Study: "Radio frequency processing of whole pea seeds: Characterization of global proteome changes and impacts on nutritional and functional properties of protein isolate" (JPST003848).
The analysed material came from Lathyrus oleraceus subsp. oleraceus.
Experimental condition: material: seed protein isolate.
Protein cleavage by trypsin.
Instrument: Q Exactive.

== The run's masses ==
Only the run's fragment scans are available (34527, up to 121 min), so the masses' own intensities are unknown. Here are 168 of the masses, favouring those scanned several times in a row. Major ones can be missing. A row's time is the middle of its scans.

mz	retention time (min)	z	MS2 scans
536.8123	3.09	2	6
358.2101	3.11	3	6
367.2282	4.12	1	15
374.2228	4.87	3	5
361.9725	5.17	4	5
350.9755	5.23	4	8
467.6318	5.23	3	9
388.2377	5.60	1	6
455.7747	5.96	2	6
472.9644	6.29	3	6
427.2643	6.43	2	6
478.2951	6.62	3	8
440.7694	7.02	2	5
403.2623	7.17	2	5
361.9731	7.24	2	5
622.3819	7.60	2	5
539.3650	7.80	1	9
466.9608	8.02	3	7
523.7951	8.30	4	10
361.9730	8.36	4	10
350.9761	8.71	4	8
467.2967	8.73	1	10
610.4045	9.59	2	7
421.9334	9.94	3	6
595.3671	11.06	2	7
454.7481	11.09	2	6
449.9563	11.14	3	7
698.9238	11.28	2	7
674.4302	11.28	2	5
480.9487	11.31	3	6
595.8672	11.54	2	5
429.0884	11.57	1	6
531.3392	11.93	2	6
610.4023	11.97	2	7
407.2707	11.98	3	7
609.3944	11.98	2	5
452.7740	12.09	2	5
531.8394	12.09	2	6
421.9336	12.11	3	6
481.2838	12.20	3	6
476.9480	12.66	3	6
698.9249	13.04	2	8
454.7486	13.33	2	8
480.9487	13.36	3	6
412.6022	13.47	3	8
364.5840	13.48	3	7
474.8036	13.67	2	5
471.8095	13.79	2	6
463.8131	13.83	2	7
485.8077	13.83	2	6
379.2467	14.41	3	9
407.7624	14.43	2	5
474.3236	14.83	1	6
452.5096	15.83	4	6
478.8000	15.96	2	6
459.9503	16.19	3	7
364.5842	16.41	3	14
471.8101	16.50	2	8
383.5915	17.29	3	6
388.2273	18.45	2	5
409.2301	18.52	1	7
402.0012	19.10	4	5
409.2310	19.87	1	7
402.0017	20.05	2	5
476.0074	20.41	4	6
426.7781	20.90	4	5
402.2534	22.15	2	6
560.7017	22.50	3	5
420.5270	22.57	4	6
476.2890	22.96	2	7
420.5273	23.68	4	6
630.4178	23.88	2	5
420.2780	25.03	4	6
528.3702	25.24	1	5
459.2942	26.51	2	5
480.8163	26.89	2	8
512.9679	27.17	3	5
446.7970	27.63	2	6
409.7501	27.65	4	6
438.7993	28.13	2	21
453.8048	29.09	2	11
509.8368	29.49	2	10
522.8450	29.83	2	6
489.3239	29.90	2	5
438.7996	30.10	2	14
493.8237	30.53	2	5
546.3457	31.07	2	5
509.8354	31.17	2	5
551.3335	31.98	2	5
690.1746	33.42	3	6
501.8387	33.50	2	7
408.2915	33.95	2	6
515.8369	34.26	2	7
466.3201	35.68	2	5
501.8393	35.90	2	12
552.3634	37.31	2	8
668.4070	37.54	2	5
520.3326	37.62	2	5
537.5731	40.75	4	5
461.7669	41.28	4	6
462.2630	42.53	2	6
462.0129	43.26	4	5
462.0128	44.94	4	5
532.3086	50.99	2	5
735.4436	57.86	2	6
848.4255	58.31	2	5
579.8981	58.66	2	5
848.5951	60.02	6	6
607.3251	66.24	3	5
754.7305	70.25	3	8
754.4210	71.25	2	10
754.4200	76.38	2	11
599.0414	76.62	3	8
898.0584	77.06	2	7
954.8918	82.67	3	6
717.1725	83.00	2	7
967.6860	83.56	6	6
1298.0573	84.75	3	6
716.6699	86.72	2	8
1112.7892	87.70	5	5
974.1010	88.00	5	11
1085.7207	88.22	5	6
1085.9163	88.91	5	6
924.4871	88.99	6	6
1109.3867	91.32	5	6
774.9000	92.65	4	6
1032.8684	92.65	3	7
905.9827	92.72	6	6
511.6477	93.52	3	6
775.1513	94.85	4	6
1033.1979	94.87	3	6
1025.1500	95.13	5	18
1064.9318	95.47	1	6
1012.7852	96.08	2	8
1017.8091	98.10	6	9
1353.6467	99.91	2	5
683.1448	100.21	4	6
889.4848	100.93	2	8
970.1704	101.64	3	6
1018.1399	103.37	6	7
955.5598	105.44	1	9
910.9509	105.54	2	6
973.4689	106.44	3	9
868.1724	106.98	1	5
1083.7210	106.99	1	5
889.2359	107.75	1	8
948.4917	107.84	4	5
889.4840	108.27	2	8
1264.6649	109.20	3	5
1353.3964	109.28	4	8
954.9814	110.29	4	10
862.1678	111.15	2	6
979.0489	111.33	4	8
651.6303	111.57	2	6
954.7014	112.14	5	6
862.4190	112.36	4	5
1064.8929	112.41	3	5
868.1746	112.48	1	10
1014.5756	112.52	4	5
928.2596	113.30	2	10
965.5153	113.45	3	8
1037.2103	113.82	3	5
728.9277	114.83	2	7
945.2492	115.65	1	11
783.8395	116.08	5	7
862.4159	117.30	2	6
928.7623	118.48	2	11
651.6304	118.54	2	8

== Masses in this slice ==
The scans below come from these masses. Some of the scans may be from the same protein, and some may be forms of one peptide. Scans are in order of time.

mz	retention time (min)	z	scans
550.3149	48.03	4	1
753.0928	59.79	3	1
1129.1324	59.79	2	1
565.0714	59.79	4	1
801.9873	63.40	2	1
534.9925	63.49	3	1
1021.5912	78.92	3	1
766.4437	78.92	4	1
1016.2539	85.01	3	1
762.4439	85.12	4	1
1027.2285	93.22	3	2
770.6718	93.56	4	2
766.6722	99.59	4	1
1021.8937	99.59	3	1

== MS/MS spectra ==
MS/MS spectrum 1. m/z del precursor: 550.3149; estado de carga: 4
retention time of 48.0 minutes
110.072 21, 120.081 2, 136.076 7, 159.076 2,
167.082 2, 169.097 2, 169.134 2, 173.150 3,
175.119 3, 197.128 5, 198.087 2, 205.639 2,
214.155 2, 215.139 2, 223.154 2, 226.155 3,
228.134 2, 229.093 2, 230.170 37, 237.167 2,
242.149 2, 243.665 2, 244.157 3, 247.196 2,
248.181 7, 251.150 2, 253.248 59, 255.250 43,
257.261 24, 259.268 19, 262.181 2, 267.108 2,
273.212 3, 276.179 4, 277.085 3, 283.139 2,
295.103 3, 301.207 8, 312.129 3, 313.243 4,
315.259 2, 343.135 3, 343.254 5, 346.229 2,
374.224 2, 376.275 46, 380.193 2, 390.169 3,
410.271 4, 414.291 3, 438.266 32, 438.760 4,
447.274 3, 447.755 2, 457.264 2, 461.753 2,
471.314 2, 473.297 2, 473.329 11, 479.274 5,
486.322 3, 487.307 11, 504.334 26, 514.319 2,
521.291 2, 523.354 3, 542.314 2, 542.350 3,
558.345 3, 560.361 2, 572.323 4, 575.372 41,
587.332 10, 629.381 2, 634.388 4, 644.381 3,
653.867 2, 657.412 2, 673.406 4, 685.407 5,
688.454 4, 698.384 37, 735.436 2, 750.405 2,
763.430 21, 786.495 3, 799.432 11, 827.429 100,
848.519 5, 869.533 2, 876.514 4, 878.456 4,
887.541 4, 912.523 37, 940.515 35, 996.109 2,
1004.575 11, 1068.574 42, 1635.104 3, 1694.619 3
Plausible peptides:
1. [+229.1629]-AHIM[+15.9949]EIQINGGTIAQK[+229.1629] (near certain)
Ions assigned: 827.429 = b5; 376.275 = y1; 1068.574 = b7; 575.372 = y3; 230.170 = cleaved tag; 912.523 = a6; 698.384 = b4; 940.515 = b6; 438.266 = b2; 504.334 = y2; 763.430 = b5-CH4SO; 110.072 = imm. H; 1004.575 = b7-CH4SO; 487.307 = y2-NH3; 799.432 = a5; 301.207 = b1; 197.128 = internal-TI-H2O; 410.271 = a2; 688.454 = y4; 876.514 = b6-CH4SO; 634.388 = b4-CH4SO; 276.179 = b3²⁺; 523.354 = a3; 277.085 = internal-M[+15.9949]E; 486.322 = y2-H2O; 558.345 = y3-NH3; 244.157 = y2-NH3²⁺; 273.212 = a1; 390.169 = internal-IM[+15.9949]E; 242.149 = internal-IQ; 229.093 = internal-NGG; 251.150 = internal-HI; 228.134 = internal-IN; 223.154 = internal-HI-CO; 159.076 = internal-GT; 461.753 = b6-H2O²⁺; 214.155 = internal-IQ-CO; 215.139 = internal-TI

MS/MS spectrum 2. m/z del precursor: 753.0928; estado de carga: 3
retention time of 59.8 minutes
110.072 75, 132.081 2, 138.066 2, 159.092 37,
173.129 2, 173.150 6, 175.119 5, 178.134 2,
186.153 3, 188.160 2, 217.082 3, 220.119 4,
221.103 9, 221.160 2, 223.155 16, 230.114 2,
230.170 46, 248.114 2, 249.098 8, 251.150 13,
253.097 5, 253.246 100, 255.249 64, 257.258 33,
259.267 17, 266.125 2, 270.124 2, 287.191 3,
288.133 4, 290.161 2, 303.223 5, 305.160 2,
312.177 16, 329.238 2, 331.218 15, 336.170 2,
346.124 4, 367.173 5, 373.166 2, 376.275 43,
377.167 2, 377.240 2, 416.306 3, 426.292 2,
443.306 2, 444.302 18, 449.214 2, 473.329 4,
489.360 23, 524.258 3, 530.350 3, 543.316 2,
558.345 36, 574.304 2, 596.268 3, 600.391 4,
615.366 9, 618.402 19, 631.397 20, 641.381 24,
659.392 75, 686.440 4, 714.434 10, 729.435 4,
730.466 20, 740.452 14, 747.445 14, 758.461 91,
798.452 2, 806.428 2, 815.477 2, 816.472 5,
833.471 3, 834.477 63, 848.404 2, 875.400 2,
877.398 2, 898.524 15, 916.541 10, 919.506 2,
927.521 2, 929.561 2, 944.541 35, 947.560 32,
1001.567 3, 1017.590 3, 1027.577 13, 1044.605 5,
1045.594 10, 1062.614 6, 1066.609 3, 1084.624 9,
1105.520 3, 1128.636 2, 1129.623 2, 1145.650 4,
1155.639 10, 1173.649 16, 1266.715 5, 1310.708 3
Plausible peptides:
1. [+229.1629]-TLNTVWTQHLSEEIK[+229.1629] (near certain)
Ions assigned: 758.461 = b5; 110.072 = imm. H; 659.392 = b4; 834.477 = y5; 230.170 = cleaved tag; 376.275 = y1; 159.092 = imm. W; 558.345 = b3; 944.541 = b6; 947.560 = y6; 641.381 = b4-H2O; 489.360 = y2; 631.397 = a4; 730.466 = a5; 618.402 = y3; 444.302 = b2; 1173.649 = b8; 223.155 = internal-HL-CO; 331.218 = b1; 740.452 = b5-H2O; 747.445 = y4; 251.150 = internal-HL; 1027.577 = b7-H2O; 1045.594 = b7; 916.541 = a6; 1155.639 = b8-H2O; 1084.624 = y7; 816.472 = y5-H2O; 367.173 = internal-TQH; 303.223 = a1; 600.391 = y3-H2O; 288.133 = internal-WT; 729.435 = y4-H2O; 346.124 = internal-SEE; 1145.650 = a8; 1017.590 = a7; 1310.708 = b9; 217.082 = internal-SE; 416.306 = a2; 530.350 = a3; 1066.609 = y7-H2O; 270.124 = internal-WT-H2O; 266.125 = internal-QH; 230.114 = internal-TQ; 927.521 = b6-NH3; 426.292 = b2-H2O

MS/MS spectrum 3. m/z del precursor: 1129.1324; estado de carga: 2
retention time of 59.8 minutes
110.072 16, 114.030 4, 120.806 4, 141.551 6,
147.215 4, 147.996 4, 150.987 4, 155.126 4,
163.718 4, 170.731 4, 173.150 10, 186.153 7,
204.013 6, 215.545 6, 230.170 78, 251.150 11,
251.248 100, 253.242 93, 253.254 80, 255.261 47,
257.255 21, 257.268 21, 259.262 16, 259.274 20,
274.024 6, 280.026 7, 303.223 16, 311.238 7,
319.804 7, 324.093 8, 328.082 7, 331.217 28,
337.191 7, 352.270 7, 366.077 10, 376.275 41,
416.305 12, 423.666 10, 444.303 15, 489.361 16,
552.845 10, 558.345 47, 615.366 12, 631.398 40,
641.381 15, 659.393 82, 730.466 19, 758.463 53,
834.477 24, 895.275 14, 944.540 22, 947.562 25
Same neutral mass as scan 2, at another charge and at about the same time. Shared peaks include that scan's b3, b4, b5, b6, y1, y2, y5 and y6.
Plausible peptides:
1. [+229.1629]-TLNTVWTQHLSEEIK[+229.1629] (near certain)
Ions assigned: 659.393 = b4; 230.170 = cleaved tag; 758.463 = b5; 558.345 = b3; 376.275 = y1; 631.398 = a4; 331.217 = b1; 947.562 = y6; 834.477 = y5; 944.540 = b6; 730.466 = a5; 110.072 = imm. H; 303.223 = a1; 489.361 = y2; 641.381 = b4-H2O; 444.303 = b2; 416.305 = a2

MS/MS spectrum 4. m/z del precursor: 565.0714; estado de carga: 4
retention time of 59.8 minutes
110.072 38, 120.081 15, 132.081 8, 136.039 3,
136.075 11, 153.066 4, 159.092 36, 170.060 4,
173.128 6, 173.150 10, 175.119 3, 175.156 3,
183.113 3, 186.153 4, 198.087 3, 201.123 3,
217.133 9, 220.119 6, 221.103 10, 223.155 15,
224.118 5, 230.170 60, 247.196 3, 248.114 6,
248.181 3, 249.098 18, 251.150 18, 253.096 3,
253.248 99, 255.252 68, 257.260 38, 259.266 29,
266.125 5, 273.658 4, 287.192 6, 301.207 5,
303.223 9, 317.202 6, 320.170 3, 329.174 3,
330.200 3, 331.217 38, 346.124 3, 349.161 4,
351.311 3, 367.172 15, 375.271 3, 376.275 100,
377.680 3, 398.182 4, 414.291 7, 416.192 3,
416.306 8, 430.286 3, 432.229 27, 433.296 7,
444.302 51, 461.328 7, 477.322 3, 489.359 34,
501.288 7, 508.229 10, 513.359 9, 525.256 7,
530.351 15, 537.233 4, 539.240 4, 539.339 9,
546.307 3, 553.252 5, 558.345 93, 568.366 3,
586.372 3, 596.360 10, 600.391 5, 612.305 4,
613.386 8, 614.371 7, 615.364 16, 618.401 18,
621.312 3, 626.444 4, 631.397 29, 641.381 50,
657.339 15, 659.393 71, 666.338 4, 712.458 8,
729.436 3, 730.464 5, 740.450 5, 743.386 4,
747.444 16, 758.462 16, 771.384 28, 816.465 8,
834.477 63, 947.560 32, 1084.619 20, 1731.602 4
Same neutral mass as scan 2, in a different charge state and at about the same time. Recurring here: scan 2's b5, y1, y2, y3, y4, y5, y6 and y7.
Plausible peptides:
1. [+229.1629]-TLNTVWTQHLSEEIK[+229.1629] (near certain)
Ions assigned: 376.275 = y1; 558.345 = b3; 659.393 = b4; 834.477 = y5; 230.170 = cleaved tag; 444.302 = b2; 641.381 = b4-H2O; 331.217 = b1; 110.072 = imm. H; 159.092 = imm. W; 489.359 = y2; 947.560 = y6; 631.397 = a4; 1084.619 = y7; 251.150 = internal-HL; 618.401 = y3; 758.462 = b5; 747.444 = y4; 367.172 = internal-TQH; 530.351 = a3; 223.155 = internal-HL-CO; 303.223 = a1; 416.306 = a2; 816.465 = y5-H2O; 173.128 = internal-TV-CO; 266.125 = internal-QH; 600.391 = y3-H2O; 730.464 = a5; 740.450 = b5-H2O; 553.252 = internal-WTQH; 349.161 = internal-TQH-H2O; 398.182 = internal-WTQ-H2O; 729.436 = y4-H2O; 201.123 = internal-TV; 346.124 = internal-SEE; 416.192 = internal-WTQ; 183.113 = internal-TV-H2O

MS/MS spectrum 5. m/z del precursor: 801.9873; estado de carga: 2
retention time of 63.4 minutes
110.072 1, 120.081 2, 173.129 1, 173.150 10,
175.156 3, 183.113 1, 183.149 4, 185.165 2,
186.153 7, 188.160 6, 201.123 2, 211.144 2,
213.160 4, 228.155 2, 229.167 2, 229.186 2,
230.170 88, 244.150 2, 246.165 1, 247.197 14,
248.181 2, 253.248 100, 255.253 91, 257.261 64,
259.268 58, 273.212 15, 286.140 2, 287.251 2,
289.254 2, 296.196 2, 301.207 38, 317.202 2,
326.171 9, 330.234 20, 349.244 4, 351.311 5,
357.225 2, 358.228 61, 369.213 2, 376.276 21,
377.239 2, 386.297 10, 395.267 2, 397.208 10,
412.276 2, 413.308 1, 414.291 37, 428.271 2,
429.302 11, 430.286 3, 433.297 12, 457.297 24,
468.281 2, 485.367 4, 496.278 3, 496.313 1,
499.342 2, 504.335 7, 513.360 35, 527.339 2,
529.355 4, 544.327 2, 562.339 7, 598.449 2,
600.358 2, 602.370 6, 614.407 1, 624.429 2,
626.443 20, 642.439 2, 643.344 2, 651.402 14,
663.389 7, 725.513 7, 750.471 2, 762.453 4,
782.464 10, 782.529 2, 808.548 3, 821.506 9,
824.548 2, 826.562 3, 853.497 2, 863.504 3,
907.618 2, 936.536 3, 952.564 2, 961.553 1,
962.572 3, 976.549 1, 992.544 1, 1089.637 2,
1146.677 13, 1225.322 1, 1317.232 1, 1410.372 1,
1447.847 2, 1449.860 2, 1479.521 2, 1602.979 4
Plausible peptides:
1. [+229.1629]-QVPIDAVFQK[+229.1629] (near certain)
Ions assigned: 230.170 = cleaved tag; 358.228 = b1; 457.297 = b2; 376.276 = y1; 330.234 = a1; 651.402 = y3; 1146.677 = y8; 429.302 = a2; 782.464 = b5; 397.208 = internal-PIDA; 326.171 = internal-PID; 821.506 = y5; 504.335 = y2; 496.278 = internal-PIDAV; 936.536 = y6; 750.471 = y4; 120.081 = imm. F; 853.497 = b6; 952.564 = b7; 286.140 = internal-DAV; 643.344 = internal-PIDAVF
Probably co-isolated: [+229.1629]-AIVIVTVNEGK[+229.1629], 2+, precursor 801.01. Ions: 414.291 = b2; 433.297 = y2; 513.360 = b3; 562.339 = y3; 626.443 = b4; 725.513 = b5; 826.562 = b6

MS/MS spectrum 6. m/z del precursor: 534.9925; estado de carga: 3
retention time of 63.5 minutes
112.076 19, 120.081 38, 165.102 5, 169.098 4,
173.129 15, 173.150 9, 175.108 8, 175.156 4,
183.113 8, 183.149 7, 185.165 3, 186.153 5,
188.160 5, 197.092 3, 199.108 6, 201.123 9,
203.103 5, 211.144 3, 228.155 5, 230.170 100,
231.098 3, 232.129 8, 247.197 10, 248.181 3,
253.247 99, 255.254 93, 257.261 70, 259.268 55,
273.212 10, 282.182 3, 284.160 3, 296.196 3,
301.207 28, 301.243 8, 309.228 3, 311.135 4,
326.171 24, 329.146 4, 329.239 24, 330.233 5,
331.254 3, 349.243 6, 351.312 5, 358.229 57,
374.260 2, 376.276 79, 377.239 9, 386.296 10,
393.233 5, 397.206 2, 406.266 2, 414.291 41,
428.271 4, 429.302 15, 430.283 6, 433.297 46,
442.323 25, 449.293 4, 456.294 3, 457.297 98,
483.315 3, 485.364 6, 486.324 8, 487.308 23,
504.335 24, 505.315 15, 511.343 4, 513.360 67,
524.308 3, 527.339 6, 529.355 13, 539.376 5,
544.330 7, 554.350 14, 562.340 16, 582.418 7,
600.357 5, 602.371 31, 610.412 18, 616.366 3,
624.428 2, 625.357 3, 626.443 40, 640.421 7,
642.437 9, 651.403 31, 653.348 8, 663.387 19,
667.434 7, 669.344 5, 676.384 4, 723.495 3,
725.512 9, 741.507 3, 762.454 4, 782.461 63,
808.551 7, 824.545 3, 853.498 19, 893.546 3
The same neutral mass as scan 5, at another charge and at about the same time. Shared peaks include scan 5's b1, b2, b5, b6, y1, y2 and y3.
Plausible peptides:
1. [+229.1629]-QVPIDAVFQK[+229.1629] (near certain)
Ions assigned: 230.170 = cleaved tag; 457.297 = b2; 376.276 = y1; 782.461 = b5; 358.229 = b1; 120.081 = imm. F; 651.403 = y3; 504.335 = y2; 326.171 = internal-PID; 487.308 = y2-NH3; 853.498 = b6; 429.302 = a2; 554.350 = b3; 486.324 = y2-H2O; 667.434 = b4; 330.233 = a1; 397.206 = internal-PIDA

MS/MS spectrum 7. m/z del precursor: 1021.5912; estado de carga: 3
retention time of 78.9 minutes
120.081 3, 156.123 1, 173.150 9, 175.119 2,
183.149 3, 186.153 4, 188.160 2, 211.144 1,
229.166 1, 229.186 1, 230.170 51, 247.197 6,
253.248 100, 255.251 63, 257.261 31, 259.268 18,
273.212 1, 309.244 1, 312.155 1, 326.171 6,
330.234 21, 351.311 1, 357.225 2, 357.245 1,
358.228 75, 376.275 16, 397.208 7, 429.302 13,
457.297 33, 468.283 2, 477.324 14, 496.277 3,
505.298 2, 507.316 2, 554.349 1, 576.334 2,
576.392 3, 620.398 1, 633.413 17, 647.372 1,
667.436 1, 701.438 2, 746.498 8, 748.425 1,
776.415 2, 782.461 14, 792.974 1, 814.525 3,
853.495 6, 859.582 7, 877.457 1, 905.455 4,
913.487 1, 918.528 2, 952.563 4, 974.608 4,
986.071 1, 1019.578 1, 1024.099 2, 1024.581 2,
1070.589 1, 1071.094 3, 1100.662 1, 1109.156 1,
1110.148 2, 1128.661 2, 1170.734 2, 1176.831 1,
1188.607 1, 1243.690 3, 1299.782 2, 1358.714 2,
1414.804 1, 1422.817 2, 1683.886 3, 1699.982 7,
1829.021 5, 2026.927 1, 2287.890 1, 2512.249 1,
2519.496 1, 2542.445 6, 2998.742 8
Relative to scan 5, this peptide measures about 1459.79 Da heavier. Recurring here: scan 5's b1, b2, b5, b6, b7 and y1.
Plausible peptides:
1. [+229.1629]-QVPIDAVFQK[+229.1629]DEM[+15.9949]IDIIGVTK[+229.1629] (near certain)
Ions assigned: 358.228 = b1; 230.170 = cleaved tag; 457.297 = b2; 330.234 = a1; 633.413 = y4; 376.275 = y1; 477.324 = y2; 782.461 = b5; 429.302 = a2; 746.498 = y5; 1699.982 = b11; 859.582 = y6; 397.208 = internal-PIDA; 2542.445 = y19-CH4SO; 853.495 = b6; 326.171 = internal-PID; 1829.021 = b12; 974.608 = y7; 952.563 = b7; 120.081 = imm. F; 576.392 = y3; 496.277 = internal-PIDAV; 918.528 = y12²⁺; 1170.734 = y9-CH4SO; 667.436 = b4; 792.974 = b10²⁺; 1414.804 = y11-CH4SO; 554.349 = b3

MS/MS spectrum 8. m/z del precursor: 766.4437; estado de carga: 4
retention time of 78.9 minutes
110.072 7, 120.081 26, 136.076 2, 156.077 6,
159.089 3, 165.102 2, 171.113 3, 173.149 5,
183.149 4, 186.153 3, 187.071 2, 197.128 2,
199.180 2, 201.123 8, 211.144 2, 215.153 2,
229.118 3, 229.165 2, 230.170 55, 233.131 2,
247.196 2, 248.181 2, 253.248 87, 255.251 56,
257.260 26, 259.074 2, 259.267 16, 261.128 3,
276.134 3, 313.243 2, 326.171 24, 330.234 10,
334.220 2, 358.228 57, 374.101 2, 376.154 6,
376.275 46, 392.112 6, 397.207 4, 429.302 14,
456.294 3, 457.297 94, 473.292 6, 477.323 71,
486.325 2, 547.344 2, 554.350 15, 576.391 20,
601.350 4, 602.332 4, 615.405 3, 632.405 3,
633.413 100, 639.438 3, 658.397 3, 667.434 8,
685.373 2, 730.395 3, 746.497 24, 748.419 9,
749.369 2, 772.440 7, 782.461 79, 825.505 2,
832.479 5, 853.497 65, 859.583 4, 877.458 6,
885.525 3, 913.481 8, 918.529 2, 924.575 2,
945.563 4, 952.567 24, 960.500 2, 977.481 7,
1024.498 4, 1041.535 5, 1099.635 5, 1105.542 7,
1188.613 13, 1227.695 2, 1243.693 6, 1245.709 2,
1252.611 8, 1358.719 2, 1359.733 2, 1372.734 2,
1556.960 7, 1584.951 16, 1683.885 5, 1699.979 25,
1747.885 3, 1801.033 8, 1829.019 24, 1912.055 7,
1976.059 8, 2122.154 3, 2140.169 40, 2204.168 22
The same neutral mass as scan 7, in a different charge state and at about the same time. Recurring here: that scan's b12, y1, y2, y3, y4, y5, y6 and y12²⁺.
Plausible peptides:
1. [+229.1629]-QVPIDAVFQK[+229.1629]DEM[+15.9949]IDIIGVTK[+229.1629] (near certain)
Ions assigned: 633.413 = y4; 457.297 = b2; 782.461 = b5; 477.323 = y2; 853.497 = b6; 358.228 = b1; 230.170 = cleaved tag; 376.275 = y1; 2140.169 = b15-CH4SO; 120.081 = imm. F; 1699.979 = b11; 952.567 = b7; 1829.019 = b12; 746.497 = y5; 326.171 = internal-PID; 2204.168 = b15; 576.391 = y3; 1584.951 = b10; 554.350 = b3; 429.302 = a2; 330.234 = a1; 748.419 = internal-FQK[+229.1629]D; 667.434 = b4; 1801.033 = a12; 1976.059 = b13; 201.123 = internal-VT; 1912.055 = b13-CH4SO; 1556.960 = a10; 473.292 = internal-K[+229.1629]D; 376.154 = internal-M[+15.9949]ID; 392.112 = internal-DEM[+15.9949]; 1099.635 = b8; 397.207 = internal-PIDA; 602.332 = internal-K[+229.1629]DE; 183.149 = internal-PI-CO; 859.583 = y6; 601.350 = internal-QK[+229.1629]D; 229.118 = internal-ID; 730.395 = internal-QK[+229.1629]DE; 615.405 = y4-H2O; 261.128 = internal-M[+15.9949]I; 276.134 = internal-FQ; 171.113 = internal-AV; 639.438 = a4; 197.128 = internal-VP; 924.575 = a7; 1227.695 = b9; 211.144 = internal-PI; 825.505 = a6; 187.071 = internal-DA; 233.131 = internal-M[+15.9949]I-CO; 918.529 = y12²⁺; 749.369 = internal-K[+229.1629]DEM[+15.9949]; 374.101 = internal-DEM[+15.9949]-H2O; 486.325 = internal-QK[+229.1629]

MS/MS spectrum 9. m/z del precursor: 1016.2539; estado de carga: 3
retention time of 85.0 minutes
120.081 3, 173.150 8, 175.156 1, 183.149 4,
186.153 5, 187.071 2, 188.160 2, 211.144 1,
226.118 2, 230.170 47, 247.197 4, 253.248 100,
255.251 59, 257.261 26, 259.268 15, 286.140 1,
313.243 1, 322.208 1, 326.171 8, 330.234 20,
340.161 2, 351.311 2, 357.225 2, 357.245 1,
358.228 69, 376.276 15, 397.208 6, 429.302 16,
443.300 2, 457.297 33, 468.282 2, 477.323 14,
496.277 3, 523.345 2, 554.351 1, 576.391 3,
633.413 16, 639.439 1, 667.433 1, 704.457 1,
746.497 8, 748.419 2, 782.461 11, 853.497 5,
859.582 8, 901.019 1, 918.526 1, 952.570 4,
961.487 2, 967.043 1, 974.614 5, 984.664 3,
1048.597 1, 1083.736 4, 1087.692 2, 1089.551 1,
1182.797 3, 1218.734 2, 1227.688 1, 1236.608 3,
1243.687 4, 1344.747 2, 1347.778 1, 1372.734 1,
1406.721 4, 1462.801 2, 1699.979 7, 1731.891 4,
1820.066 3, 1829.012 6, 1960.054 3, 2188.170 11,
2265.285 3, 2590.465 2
Relative to scan 8, the neutral mass is about 16.01 Da lighter. The peaks in common include that scan's b11, b12, y1, y2, y3, y4, y5 and y6. Shifted by that mass: that scan's b13 to 1960.054, b15 to 2188.170.
Plausible peptides:
1. [+229.1629]-QVPIDAVFQK[+229.1629]DEMIDIIGVTK[+229.1629] (near certain)
Ions assigned: 358.228 = b1; 230.170 = cleaved tag; 457.297 = b2; 330.234 = a1; 429.302 = a2; 633.413 = y4; 376.276 = y1; 477.323 = y2; 782.461 = b5; 2188.170 = b15; 746.497 = y5; 859.582 = y6; 326.171 = internal-PID; 1699.979 = b11; 397.208 = internal-PIDA; 1829.012 = b12; 974.614 = y7; 853.497 = b6; 952.570 = b7; 183.149 = internal-PI-CO; 496.277 = internal-PIDAV; 120.081 = imm. F; 576.391 = y3; 1960.054 = b13; 1820.066 = y12; 2265.285 = y16; 1462.801 = y11; 2590.465 = y19; 1087.692 = y8; 1218.734 = y9; 748.419 = internal-FQK[+229.1629]D; 187.071 = internal-DA; 667.433 = b4; 1347.778 = y10; 286.140 = internal-DAV; 554.351 = b3; 1227.688 = b9; 211.144 = internal-PI; 639.439 = a4

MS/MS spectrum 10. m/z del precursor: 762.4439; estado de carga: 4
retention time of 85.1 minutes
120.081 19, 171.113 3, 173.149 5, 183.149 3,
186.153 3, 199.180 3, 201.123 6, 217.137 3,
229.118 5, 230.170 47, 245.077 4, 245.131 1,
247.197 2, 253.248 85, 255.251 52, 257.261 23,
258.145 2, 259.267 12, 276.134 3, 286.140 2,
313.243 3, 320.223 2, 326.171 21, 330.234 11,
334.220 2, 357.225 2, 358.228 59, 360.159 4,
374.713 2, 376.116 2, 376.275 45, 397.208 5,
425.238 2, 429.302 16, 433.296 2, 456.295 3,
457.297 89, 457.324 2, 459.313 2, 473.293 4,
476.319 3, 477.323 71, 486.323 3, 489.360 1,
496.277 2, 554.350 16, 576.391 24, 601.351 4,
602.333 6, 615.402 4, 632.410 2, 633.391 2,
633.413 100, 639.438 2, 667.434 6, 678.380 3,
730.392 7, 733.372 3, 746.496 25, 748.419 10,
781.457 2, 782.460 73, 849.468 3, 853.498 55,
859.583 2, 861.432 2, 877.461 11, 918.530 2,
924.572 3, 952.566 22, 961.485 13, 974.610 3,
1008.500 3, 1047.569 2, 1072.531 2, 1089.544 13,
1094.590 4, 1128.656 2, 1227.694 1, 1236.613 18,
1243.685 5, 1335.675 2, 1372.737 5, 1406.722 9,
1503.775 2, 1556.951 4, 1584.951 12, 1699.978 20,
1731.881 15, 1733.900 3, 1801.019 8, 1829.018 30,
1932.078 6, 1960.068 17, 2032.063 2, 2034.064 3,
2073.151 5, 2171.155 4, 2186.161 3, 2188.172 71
Same neutral mass as scan 9, in a different charge state and at about the same time. Shared peaks include scan 9's b15, y1, y2, y3, y4, y5, y6 and y7.
Plausible peptides:
1. [+229.1629]-QVPIDAVFQK[+229.1629]DEMIDIIGVTK[+229.1629] (near certain)
Ions assigned: 633.413 = y4; 457.297 = b2; 782.460 = b5; 477.323 = y2; 2188.172 = b15; 358.228 = b1; 853.498 = b6; 230.170 = cleaved tag; 376.275 = y1; 1829.018 = b12; 746.496 = y5; 576.391 = y3; 952.566 = b7; 326.171 = internal-PID; 1699.978 = b11; 120.081 = imm. F; 1960.068 = b13; 429.302 = a2; 554.350 = b3; 1584.951 = b10; 330.234 = a1; 748.419 = internal-FQK[+229.1629]D; 1801.019 = a12; 730.392 = internal-QK[+229.1629]DE; 667.434 = b4; 201.123 = internal-VT; 602.333 = internal-K[+229.1629]DE; 2073.151 = b14; 397.208 = internal-PIDA; 229.118 = internal-ID; 473.293 = internal-K[+229.1629]D; 1556.951 = a10; 360.159 = internal-MID; 2171.155 = b15-NH3; 245.077 = internal-DE; 1094.590 = b15²⁺; 615.402 = y4-H2O; 601.351 = y9-NH3²⁺; 733.372 = internal-K[+229.1629]DEM; 171.113 = internal-AV; 276.134 = internal-FQ; 486.323 = internal-QK[+229.1629]; 217.137 = internal-MI-CO; 924.572 = a7; 974.610 = y7; 258.145 = internal-GVT; 459.313 = y2-H2O; 376.116 = internal-DEM; 286.140 = internal-DAV; 633.391 = internal-FQK[+229.1629]; 496.277 = internal-PIDAV; 639.438 = a4; 425.238 = internal-VPID; 859.583 = y6; 1227.694 = b9; 245.131 = internal-MI

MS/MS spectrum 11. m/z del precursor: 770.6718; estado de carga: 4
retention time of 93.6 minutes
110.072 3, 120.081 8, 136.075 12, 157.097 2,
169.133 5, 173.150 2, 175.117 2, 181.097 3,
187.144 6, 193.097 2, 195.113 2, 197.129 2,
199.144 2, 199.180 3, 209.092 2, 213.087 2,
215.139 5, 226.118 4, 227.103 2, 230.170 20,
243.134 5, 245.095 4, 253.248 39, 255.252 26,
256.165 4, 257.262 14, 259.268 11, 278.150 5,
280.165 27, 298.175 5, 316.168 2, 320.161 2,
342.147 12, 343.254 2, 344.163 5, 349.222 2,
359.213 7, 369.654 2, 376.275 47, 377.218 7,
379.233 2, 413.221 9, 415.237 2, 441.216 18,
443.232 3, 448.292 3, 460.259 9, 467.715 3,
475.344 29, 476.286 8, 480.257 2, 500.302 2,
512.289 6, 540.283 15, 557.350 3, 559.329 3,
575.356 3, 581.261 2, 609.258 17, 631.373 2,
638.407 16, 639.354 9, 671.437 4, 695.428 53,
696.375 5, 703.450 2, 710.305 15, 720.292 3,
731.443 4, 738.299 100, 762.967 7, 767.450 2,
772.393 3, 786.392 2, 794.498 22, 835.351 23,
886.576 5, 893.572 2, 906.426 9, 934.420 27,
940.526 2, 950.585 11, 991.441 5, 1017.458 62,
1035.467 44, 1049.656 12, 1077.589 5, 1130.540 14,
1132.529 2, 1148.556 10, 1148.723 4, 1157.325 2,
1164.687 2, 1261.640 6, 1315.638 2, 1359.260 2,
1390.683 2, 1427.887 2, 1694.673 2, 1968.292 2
Plausible peptides:
1. [+229.1629]-ETC[+45.9877]EPVTIIETPPM[+15.9949]VVVGVVGYVK[+229.1629] (very likely)
Ions assigned: 738.299 = b4; 1017.458 = b7-H2O; 695.428 = y4; 376.275 = y1; 1035.467 = b7; 475.344 = y2; 934.420 = b6; 280.165 = internal-PVT-H2O; 835.351 = b5; 794.498 = y5; 230.170 = cleaved tag; 441.216 = internal-PPM[+15.9949]V; 609.258 = b3; 638.407 = y3; 710.305 = a4; 540.283 = internal-PPM[+15.9949]VV; 1130.540 = b8-H2O; 136.075 = imm. Y; 342.147 = internal-PPM[+15.9949]; 1049.656 = y8; 950.585 = y7; 1148.556 = b8; 906.426 = a6; 639.354 = internal-PPM[+15.9949]VVV; 460.259 = b2; 359.213 = b1; 187.144 = internal-TI-CO; 1261.640 = b9; 215.139 = internal-TI; 169.133 = internal-PV-CO; 344.163 = internal-PM[+15.9949]V; 298.175 = internal-PVT; 243.134 = internal-IE; 1148.723 = y9; 256.165 = internal-VVG; 245.095 = internal-PM[+15.9949]; 443.232 = internal-PM[+15.9949]VV; 720.292 = b4-H2O; 197.129 = internal-PV; 157.097 = internal-VG; 1427.887 = y12-CH4SO; 320.161 = internal-VGY; 893.572 = y6; 195.113 = internal-PP; 581.261 = a3; 227.103 = internal-EP; 1390.683 = b10; 199.144 = internal-VV; 209.092 = internal-EP-H2O

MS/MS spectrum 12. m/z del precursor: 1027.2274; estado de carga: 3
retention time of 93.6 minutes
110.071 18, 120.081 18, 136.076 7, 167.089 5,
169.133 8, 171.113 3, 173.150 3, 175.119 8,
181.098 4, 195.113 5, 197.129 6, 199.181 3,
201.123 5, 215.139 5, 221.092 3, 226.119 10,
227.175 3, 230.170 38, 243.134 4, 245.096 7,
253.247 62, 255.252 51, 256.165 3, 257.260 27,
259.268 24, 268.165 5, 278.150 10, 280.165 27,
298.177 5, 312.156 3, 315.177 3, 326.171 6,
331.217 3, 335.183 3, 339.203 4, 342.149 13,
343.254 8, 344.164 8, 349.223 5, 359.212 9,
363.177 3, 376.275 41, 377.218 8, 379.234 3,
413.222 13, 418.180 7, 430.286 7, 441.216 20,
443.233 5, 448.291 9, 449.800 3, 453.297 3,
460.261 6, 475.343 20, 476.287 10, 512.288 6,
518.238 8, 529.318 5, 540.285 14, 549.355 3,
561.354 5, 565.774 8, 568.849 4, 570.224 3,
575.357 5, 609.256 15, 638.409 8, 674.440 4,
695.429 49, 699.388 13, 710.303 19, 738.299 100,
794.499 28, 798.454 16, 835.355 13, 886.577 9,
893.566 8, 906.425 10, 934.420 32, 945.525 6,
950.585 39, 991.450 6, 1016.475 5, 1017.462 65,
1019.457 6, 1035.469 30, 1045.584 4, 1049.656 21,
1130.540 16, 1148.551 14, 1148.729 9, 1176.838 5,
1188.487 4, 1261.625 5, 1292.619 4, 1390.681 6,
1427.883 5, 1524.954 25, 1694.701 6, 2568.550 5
The same neutral mass as scan 11, in a different charge state and at about the same time. Shared peaks include scan 11's y2, y3, y4, y5, y6, y7, y8 and y9.
Plausible peptides:
1. [+229.1629]-ETC[+45.9877]EPVTIIETPPM[+15.9949]VVVGVVGYVK[+229.1629] (very likely)
Ions assigned: 738.299 = b4; 1017.462 = b7-H2O; 695.429 = y4; 376.275 = y1; 950.585 = y7; 230.170 = cleaved tag; 934.420 = b6; 1035.469 = b7; 794.499 = y5; 280.165 = internal-PVT-H2O; 1049.656 = y8; 475.343 = y2; 441.216 = internal-PPM[+15.9949]V; 710.303 = a4; 1130.540 = b8-H2O; 609.256 = b3; 540.285 = internal-PPM[+15.9949]VV; 1148.551 = b8; 342.149 = internal-PPM[+15.9949]; 835.355 = b5; 906.425 = a6; 1148.729 = y9; 359.212 = b1; 638.409 = y3; 893.566 = y6; 169.133 = internal-PV-CO; 344.164 = internal-PM[+15.9949]V; 245.096 = internal-PM[+15.9949]; 136.076 = imm. Y; 460.261 = b2; 1390.681 = b10; 326.171 = internal-EPV; 197.129 = internal-PV; 443.233 = internal-PM[+15.9949]VV; 215.139 = internal-TI; 195.113 = internal-PP; 1261.625 = b9; 201.123 = internal-VT; 1427.883 = y12-CH4SO; 298.177 = internal-PVT; 243.134 = internal-IE; 221.092 = internal-GY; 227.175 = internal-II; 331.217 = a1; 256.165 = internal-VVG; 199.181 = internal-II-CO

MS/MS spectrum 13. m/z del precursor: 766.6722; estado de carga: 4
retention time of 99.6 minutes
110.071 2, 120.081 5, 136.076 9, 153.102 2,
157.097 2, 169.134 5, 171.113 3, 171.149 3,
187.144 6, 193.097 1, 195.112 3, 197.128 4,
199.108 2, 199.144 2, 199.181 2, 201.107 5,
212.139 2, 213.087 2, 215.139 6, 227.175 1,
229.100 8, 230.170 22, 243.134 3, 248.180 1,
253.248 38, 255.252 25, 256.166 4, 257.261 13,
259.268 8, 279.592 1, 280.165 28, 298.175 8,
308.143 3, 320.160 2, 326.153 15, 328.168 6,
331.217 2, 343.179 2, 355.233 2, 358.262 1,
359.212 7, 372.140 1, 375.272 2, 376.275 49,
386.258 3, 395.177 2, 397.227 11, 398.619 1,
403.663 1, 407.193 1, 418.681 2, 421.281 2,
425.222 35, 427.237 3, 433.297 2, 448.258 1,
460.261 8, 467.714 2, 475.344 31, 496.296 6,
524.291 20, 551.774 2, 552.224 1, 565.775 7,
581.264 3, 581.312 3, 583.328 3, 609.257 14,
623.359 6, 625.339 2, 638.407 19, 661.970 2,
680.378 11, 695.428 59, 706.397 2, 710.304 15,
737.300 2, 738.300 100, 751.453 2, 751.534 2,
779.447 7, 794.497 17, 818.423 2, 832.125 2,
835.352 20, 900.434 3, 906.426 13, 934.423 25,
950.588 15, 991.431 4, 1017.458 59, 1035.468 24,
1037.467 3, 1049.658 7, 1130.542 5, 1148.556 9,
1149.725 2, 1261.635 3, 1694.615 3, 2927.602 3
Against scan 11, the neutral mass is about 16.00 Da lighter. Recurring here: scan 11's b9, y1, y2, y3, y4, y5, y7 and y8.
Plausible peptides:
1. [+229.1629]-ETC[+45.9877]EPVTIIETPPMVVVGVVGYVK[+229.1629] (very likely)
Ions assigned: 738.300 = b4; 1017.458 = b7-H2O; 695.428 = y4; 376.275 = y1; 425.222 = internal-PPMV; 475.344 = y2; 280.165 = internal-PVT-H2O; 934.423 = b6; 1035.468 = b7; 230.170 = cleaved tag; 524.291 = internal-PPMVV; 835.352 = b5; 638.407 = y3; 794.497 = y5; 326.153 = internal-PPM; 710.304 = a4; 950.588 = y7; 609.257 = b3; 906.426 = a6; 1148.556 = b8; 136.076 = imm. Y; 460.261 = b2; 298.175 = internal-PVT; 229.100 = internal-PM; 359.212 = b1; 1049.658 = y8; 623.359 = internal-PPMVVV; 328.168 = internal-PMV; 187.144 = internal-TI-CO; 215.139 = internal-TI; 169.134 = internal-PV-CO; 1130.542 = b8-H2O; 201.107 = internal-PM-CO; 256.166 = internal-VVG; 197.128 = internal-PV; 243.134 = internal-IE; 171.113 = internal-TP-CO; 583.328 = internal-PMVVVG; 427.237 = internal-PMVV; 581.264 = a3; 1261.635 = b9; 171.149 = internal-VV-CO; 195.112 = internal-PP; 355.233 = internal-VVVG; 157.097 = internal-VG; 199.144 = internal-VV; 320.160 = internal-VGY; 199.181 = internal-II-CO; 331.217 = a1; 199.108 = internal-TP; 227.175 = internal-II

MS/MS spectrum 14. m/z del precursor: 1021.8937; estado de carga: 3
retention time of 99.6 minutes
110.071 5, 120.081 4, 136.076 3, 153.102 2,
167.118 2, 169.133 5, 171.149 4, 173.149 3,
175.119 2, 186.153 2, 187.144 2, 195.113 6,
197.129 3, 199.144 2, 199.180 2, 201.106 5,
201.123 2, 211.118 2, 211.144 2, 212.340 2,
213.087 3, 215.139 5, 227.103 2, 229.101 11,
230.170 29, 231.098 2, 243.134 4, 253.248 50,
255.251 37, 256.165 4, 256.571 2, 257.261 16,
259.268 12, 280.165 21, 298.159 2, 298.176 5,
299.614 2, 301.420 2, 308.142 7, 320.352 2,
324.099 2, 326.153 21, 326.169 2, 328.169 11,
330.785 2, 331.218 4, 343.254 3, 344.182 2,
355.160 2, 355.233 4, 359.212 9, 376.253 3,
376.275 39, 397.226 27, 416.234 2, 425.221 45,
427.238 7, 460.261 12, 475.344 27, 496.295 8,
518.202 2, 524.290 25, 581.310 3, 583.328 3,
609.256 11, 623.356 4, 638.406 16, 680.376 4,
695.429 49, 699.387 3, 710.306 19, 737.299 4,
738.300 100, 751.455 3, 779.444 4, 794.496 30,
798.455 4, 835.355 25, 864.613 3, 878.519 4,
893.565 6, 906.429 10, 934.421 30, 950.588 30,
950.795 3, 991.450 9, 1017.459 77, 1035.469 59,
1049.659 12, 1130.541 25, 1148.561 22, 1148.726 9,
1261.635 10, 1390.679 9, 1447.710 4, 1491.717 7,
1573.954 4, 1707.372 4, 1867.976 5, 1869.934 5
The same neutral mass as scan 13, in a different charge state and at about the same time. Recurring here: scan 13's b9, y1, y2, y3, y4, y5, y7 and y8.
Plausible peptides:
1. [+229.1629]-ETC[+45.9877]EPVTIIETPPMVVVGVVGYVK[+229.1629] (very likely)
Ions assigned: 738.300 = b4; 1017.459 = b7-H2O; 1035.469 = b7; 695.429 = y4; 425.221 = internal-PPMV; 376.275 = y1; 794.496 = y5; 934.421 = b6; 950.588 = y7; 230.170 = cleaved tag; 475.344 = y2; 835.355 = b5; 1130.541 = b8-H2O; 524.290 = internal-PPMVV; 1148.561 = b8; 326.153 = internal-PPM; 280.165 = internal-PVT-H2O; 710.306 = a4; 638.406 = y3; 460.261 = b2; 1049.659 = y8; 609.256 = b3; 328.169 = internal-PMV; 229.101 = internal-PM; 1261.635 = b9; 906.429 = a6; 1148.726 = y9; 359.212 = b1; 1390.679 = b10; 427.238 = internal-PMVV; 1491.717 = b11; 893.565 = y6; 195.113 = internal-PP; 169.133 = internal-PV-CO; 298.176 = internal-PVT; 215.139 = internal-TI; 201.106 = internal-PM-CO; 256.165 = internal-VVG; 243.134 = internal-IE; 331.218 = a1; 355.233 = internal-VVVG; 171.149 = internal-VV-CO; 623.356 = internal-PPMVVV; 213.087 = internal-ET-H2O; 197.129 = internal-PV; 583.328 = internal-PMVVVG; 136.076 = imm. Y; 199.144 = internal-VV; 326.169 = internal-EPV; 344.182 = internal-IET; 227.103 = internal-EP; 187.144 = internal-TI-CO; 167.118 = internal-PP-CO; 231.098 = internal-ET; 201.123 = internal-VT

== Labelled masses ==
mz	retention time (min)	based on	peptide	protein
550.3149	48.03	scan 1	[+229.1629]-AHIM[+15.9949]EIQINGGTIAQK[+229.1629]	60S ribosomal protein L3 (A0A9D4WFY5)
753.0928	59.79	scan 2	[+229.1629]-TLNTVWTQHLSEEIK[+229.1629]	60S ribosomal protein L3 (A0A9D4WFY5)
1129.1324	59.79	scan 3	[+229.1629]-TLNTVWTQHLSEEIK[+229.1629]	60S ribosomal protein L3 (A0A9D4WFY5)
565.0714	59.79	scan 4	[+229.1629]-TLNTVWTQHLSEEIK[+229.1629]	60S ribosomal protein L3 (A0A9D4WFY5)
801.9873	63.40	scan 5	[+229.1629]-QVPIDAVFQK[+229.1629]	60S ribosomal protein L3 (A0A9D4WFY5)
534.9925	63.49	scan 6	[+229.1629]-QVPIDAVFQK[+229.1629]	60S ribosomal protein L3 (A0A9D4WFY5)
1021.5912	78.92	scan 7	[+229.1629]-QVPIDAVFQK[+229.1629]DEM[+15.9949]IDIIGVTK[+229.1629]	60S ribosomal protein L3 (A0A9D4WFY5)
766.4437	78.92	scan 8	[+229.1629]-QVPIDAVFQK[+229.1629]DEM[+15.9949]IDIIGVTK[+229.1629]	60S ribosomal protein L3 (A0A9D4WFY5)
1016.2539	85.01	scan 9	[+229.1629]-QVPIDAVFQK[+229.1629]DEMIDIIGVTK[+229.1629]	60S ribosomal protein L3 (A0A9D4WFY5)
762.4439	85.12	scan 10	[+229.1629]-QVPIDAVFQK[+229.1629]DEMIDIIGVTK[+229.1629]	60S ribosomal protein L3 (A0A9D4WFY5)
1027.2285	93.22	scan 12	[+229.1629]-ETC[+45.9877]EPVTIIETPPM[+15.9949]VVVGVVGYVK[+229.1629]	60S ribosomal protein L3 (A0A9D4WFY5)
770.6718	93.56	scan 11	[+229.1629]-ETC[+45.9877]EPVTIIETPPM[+15.9949]VVVGVVGYVK[+229.1629]	60S ribosomal protein L3 (A0A9D4WFY5)
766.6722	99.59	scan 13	[+229.1629]-ETC[+45.9877]EPVTIIETPPMVVVGVVGYVK[+229.1629]	60S ribosomal protein L3 (A0A9D4WFY5)
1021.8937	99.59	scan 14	[+229.1629]-ETC[+45.9877]EPVTIIETPPMVVVGVVGYVK[+229.1629]	60S ribosomal protein L3 (A0A9D4WFY5)

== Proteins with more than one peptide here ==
- Scans 1, 2, 3, 4, 5, 6, 7, 8, 9, 10, 11, 12, 13 and 14: 5 peptides of 60S ribosomal protein L3 (KIW84_065169, A0A9D4WFY5). These scans cover residues 71-94, 101-115, 179-194 and 205-225 of its 389 residues.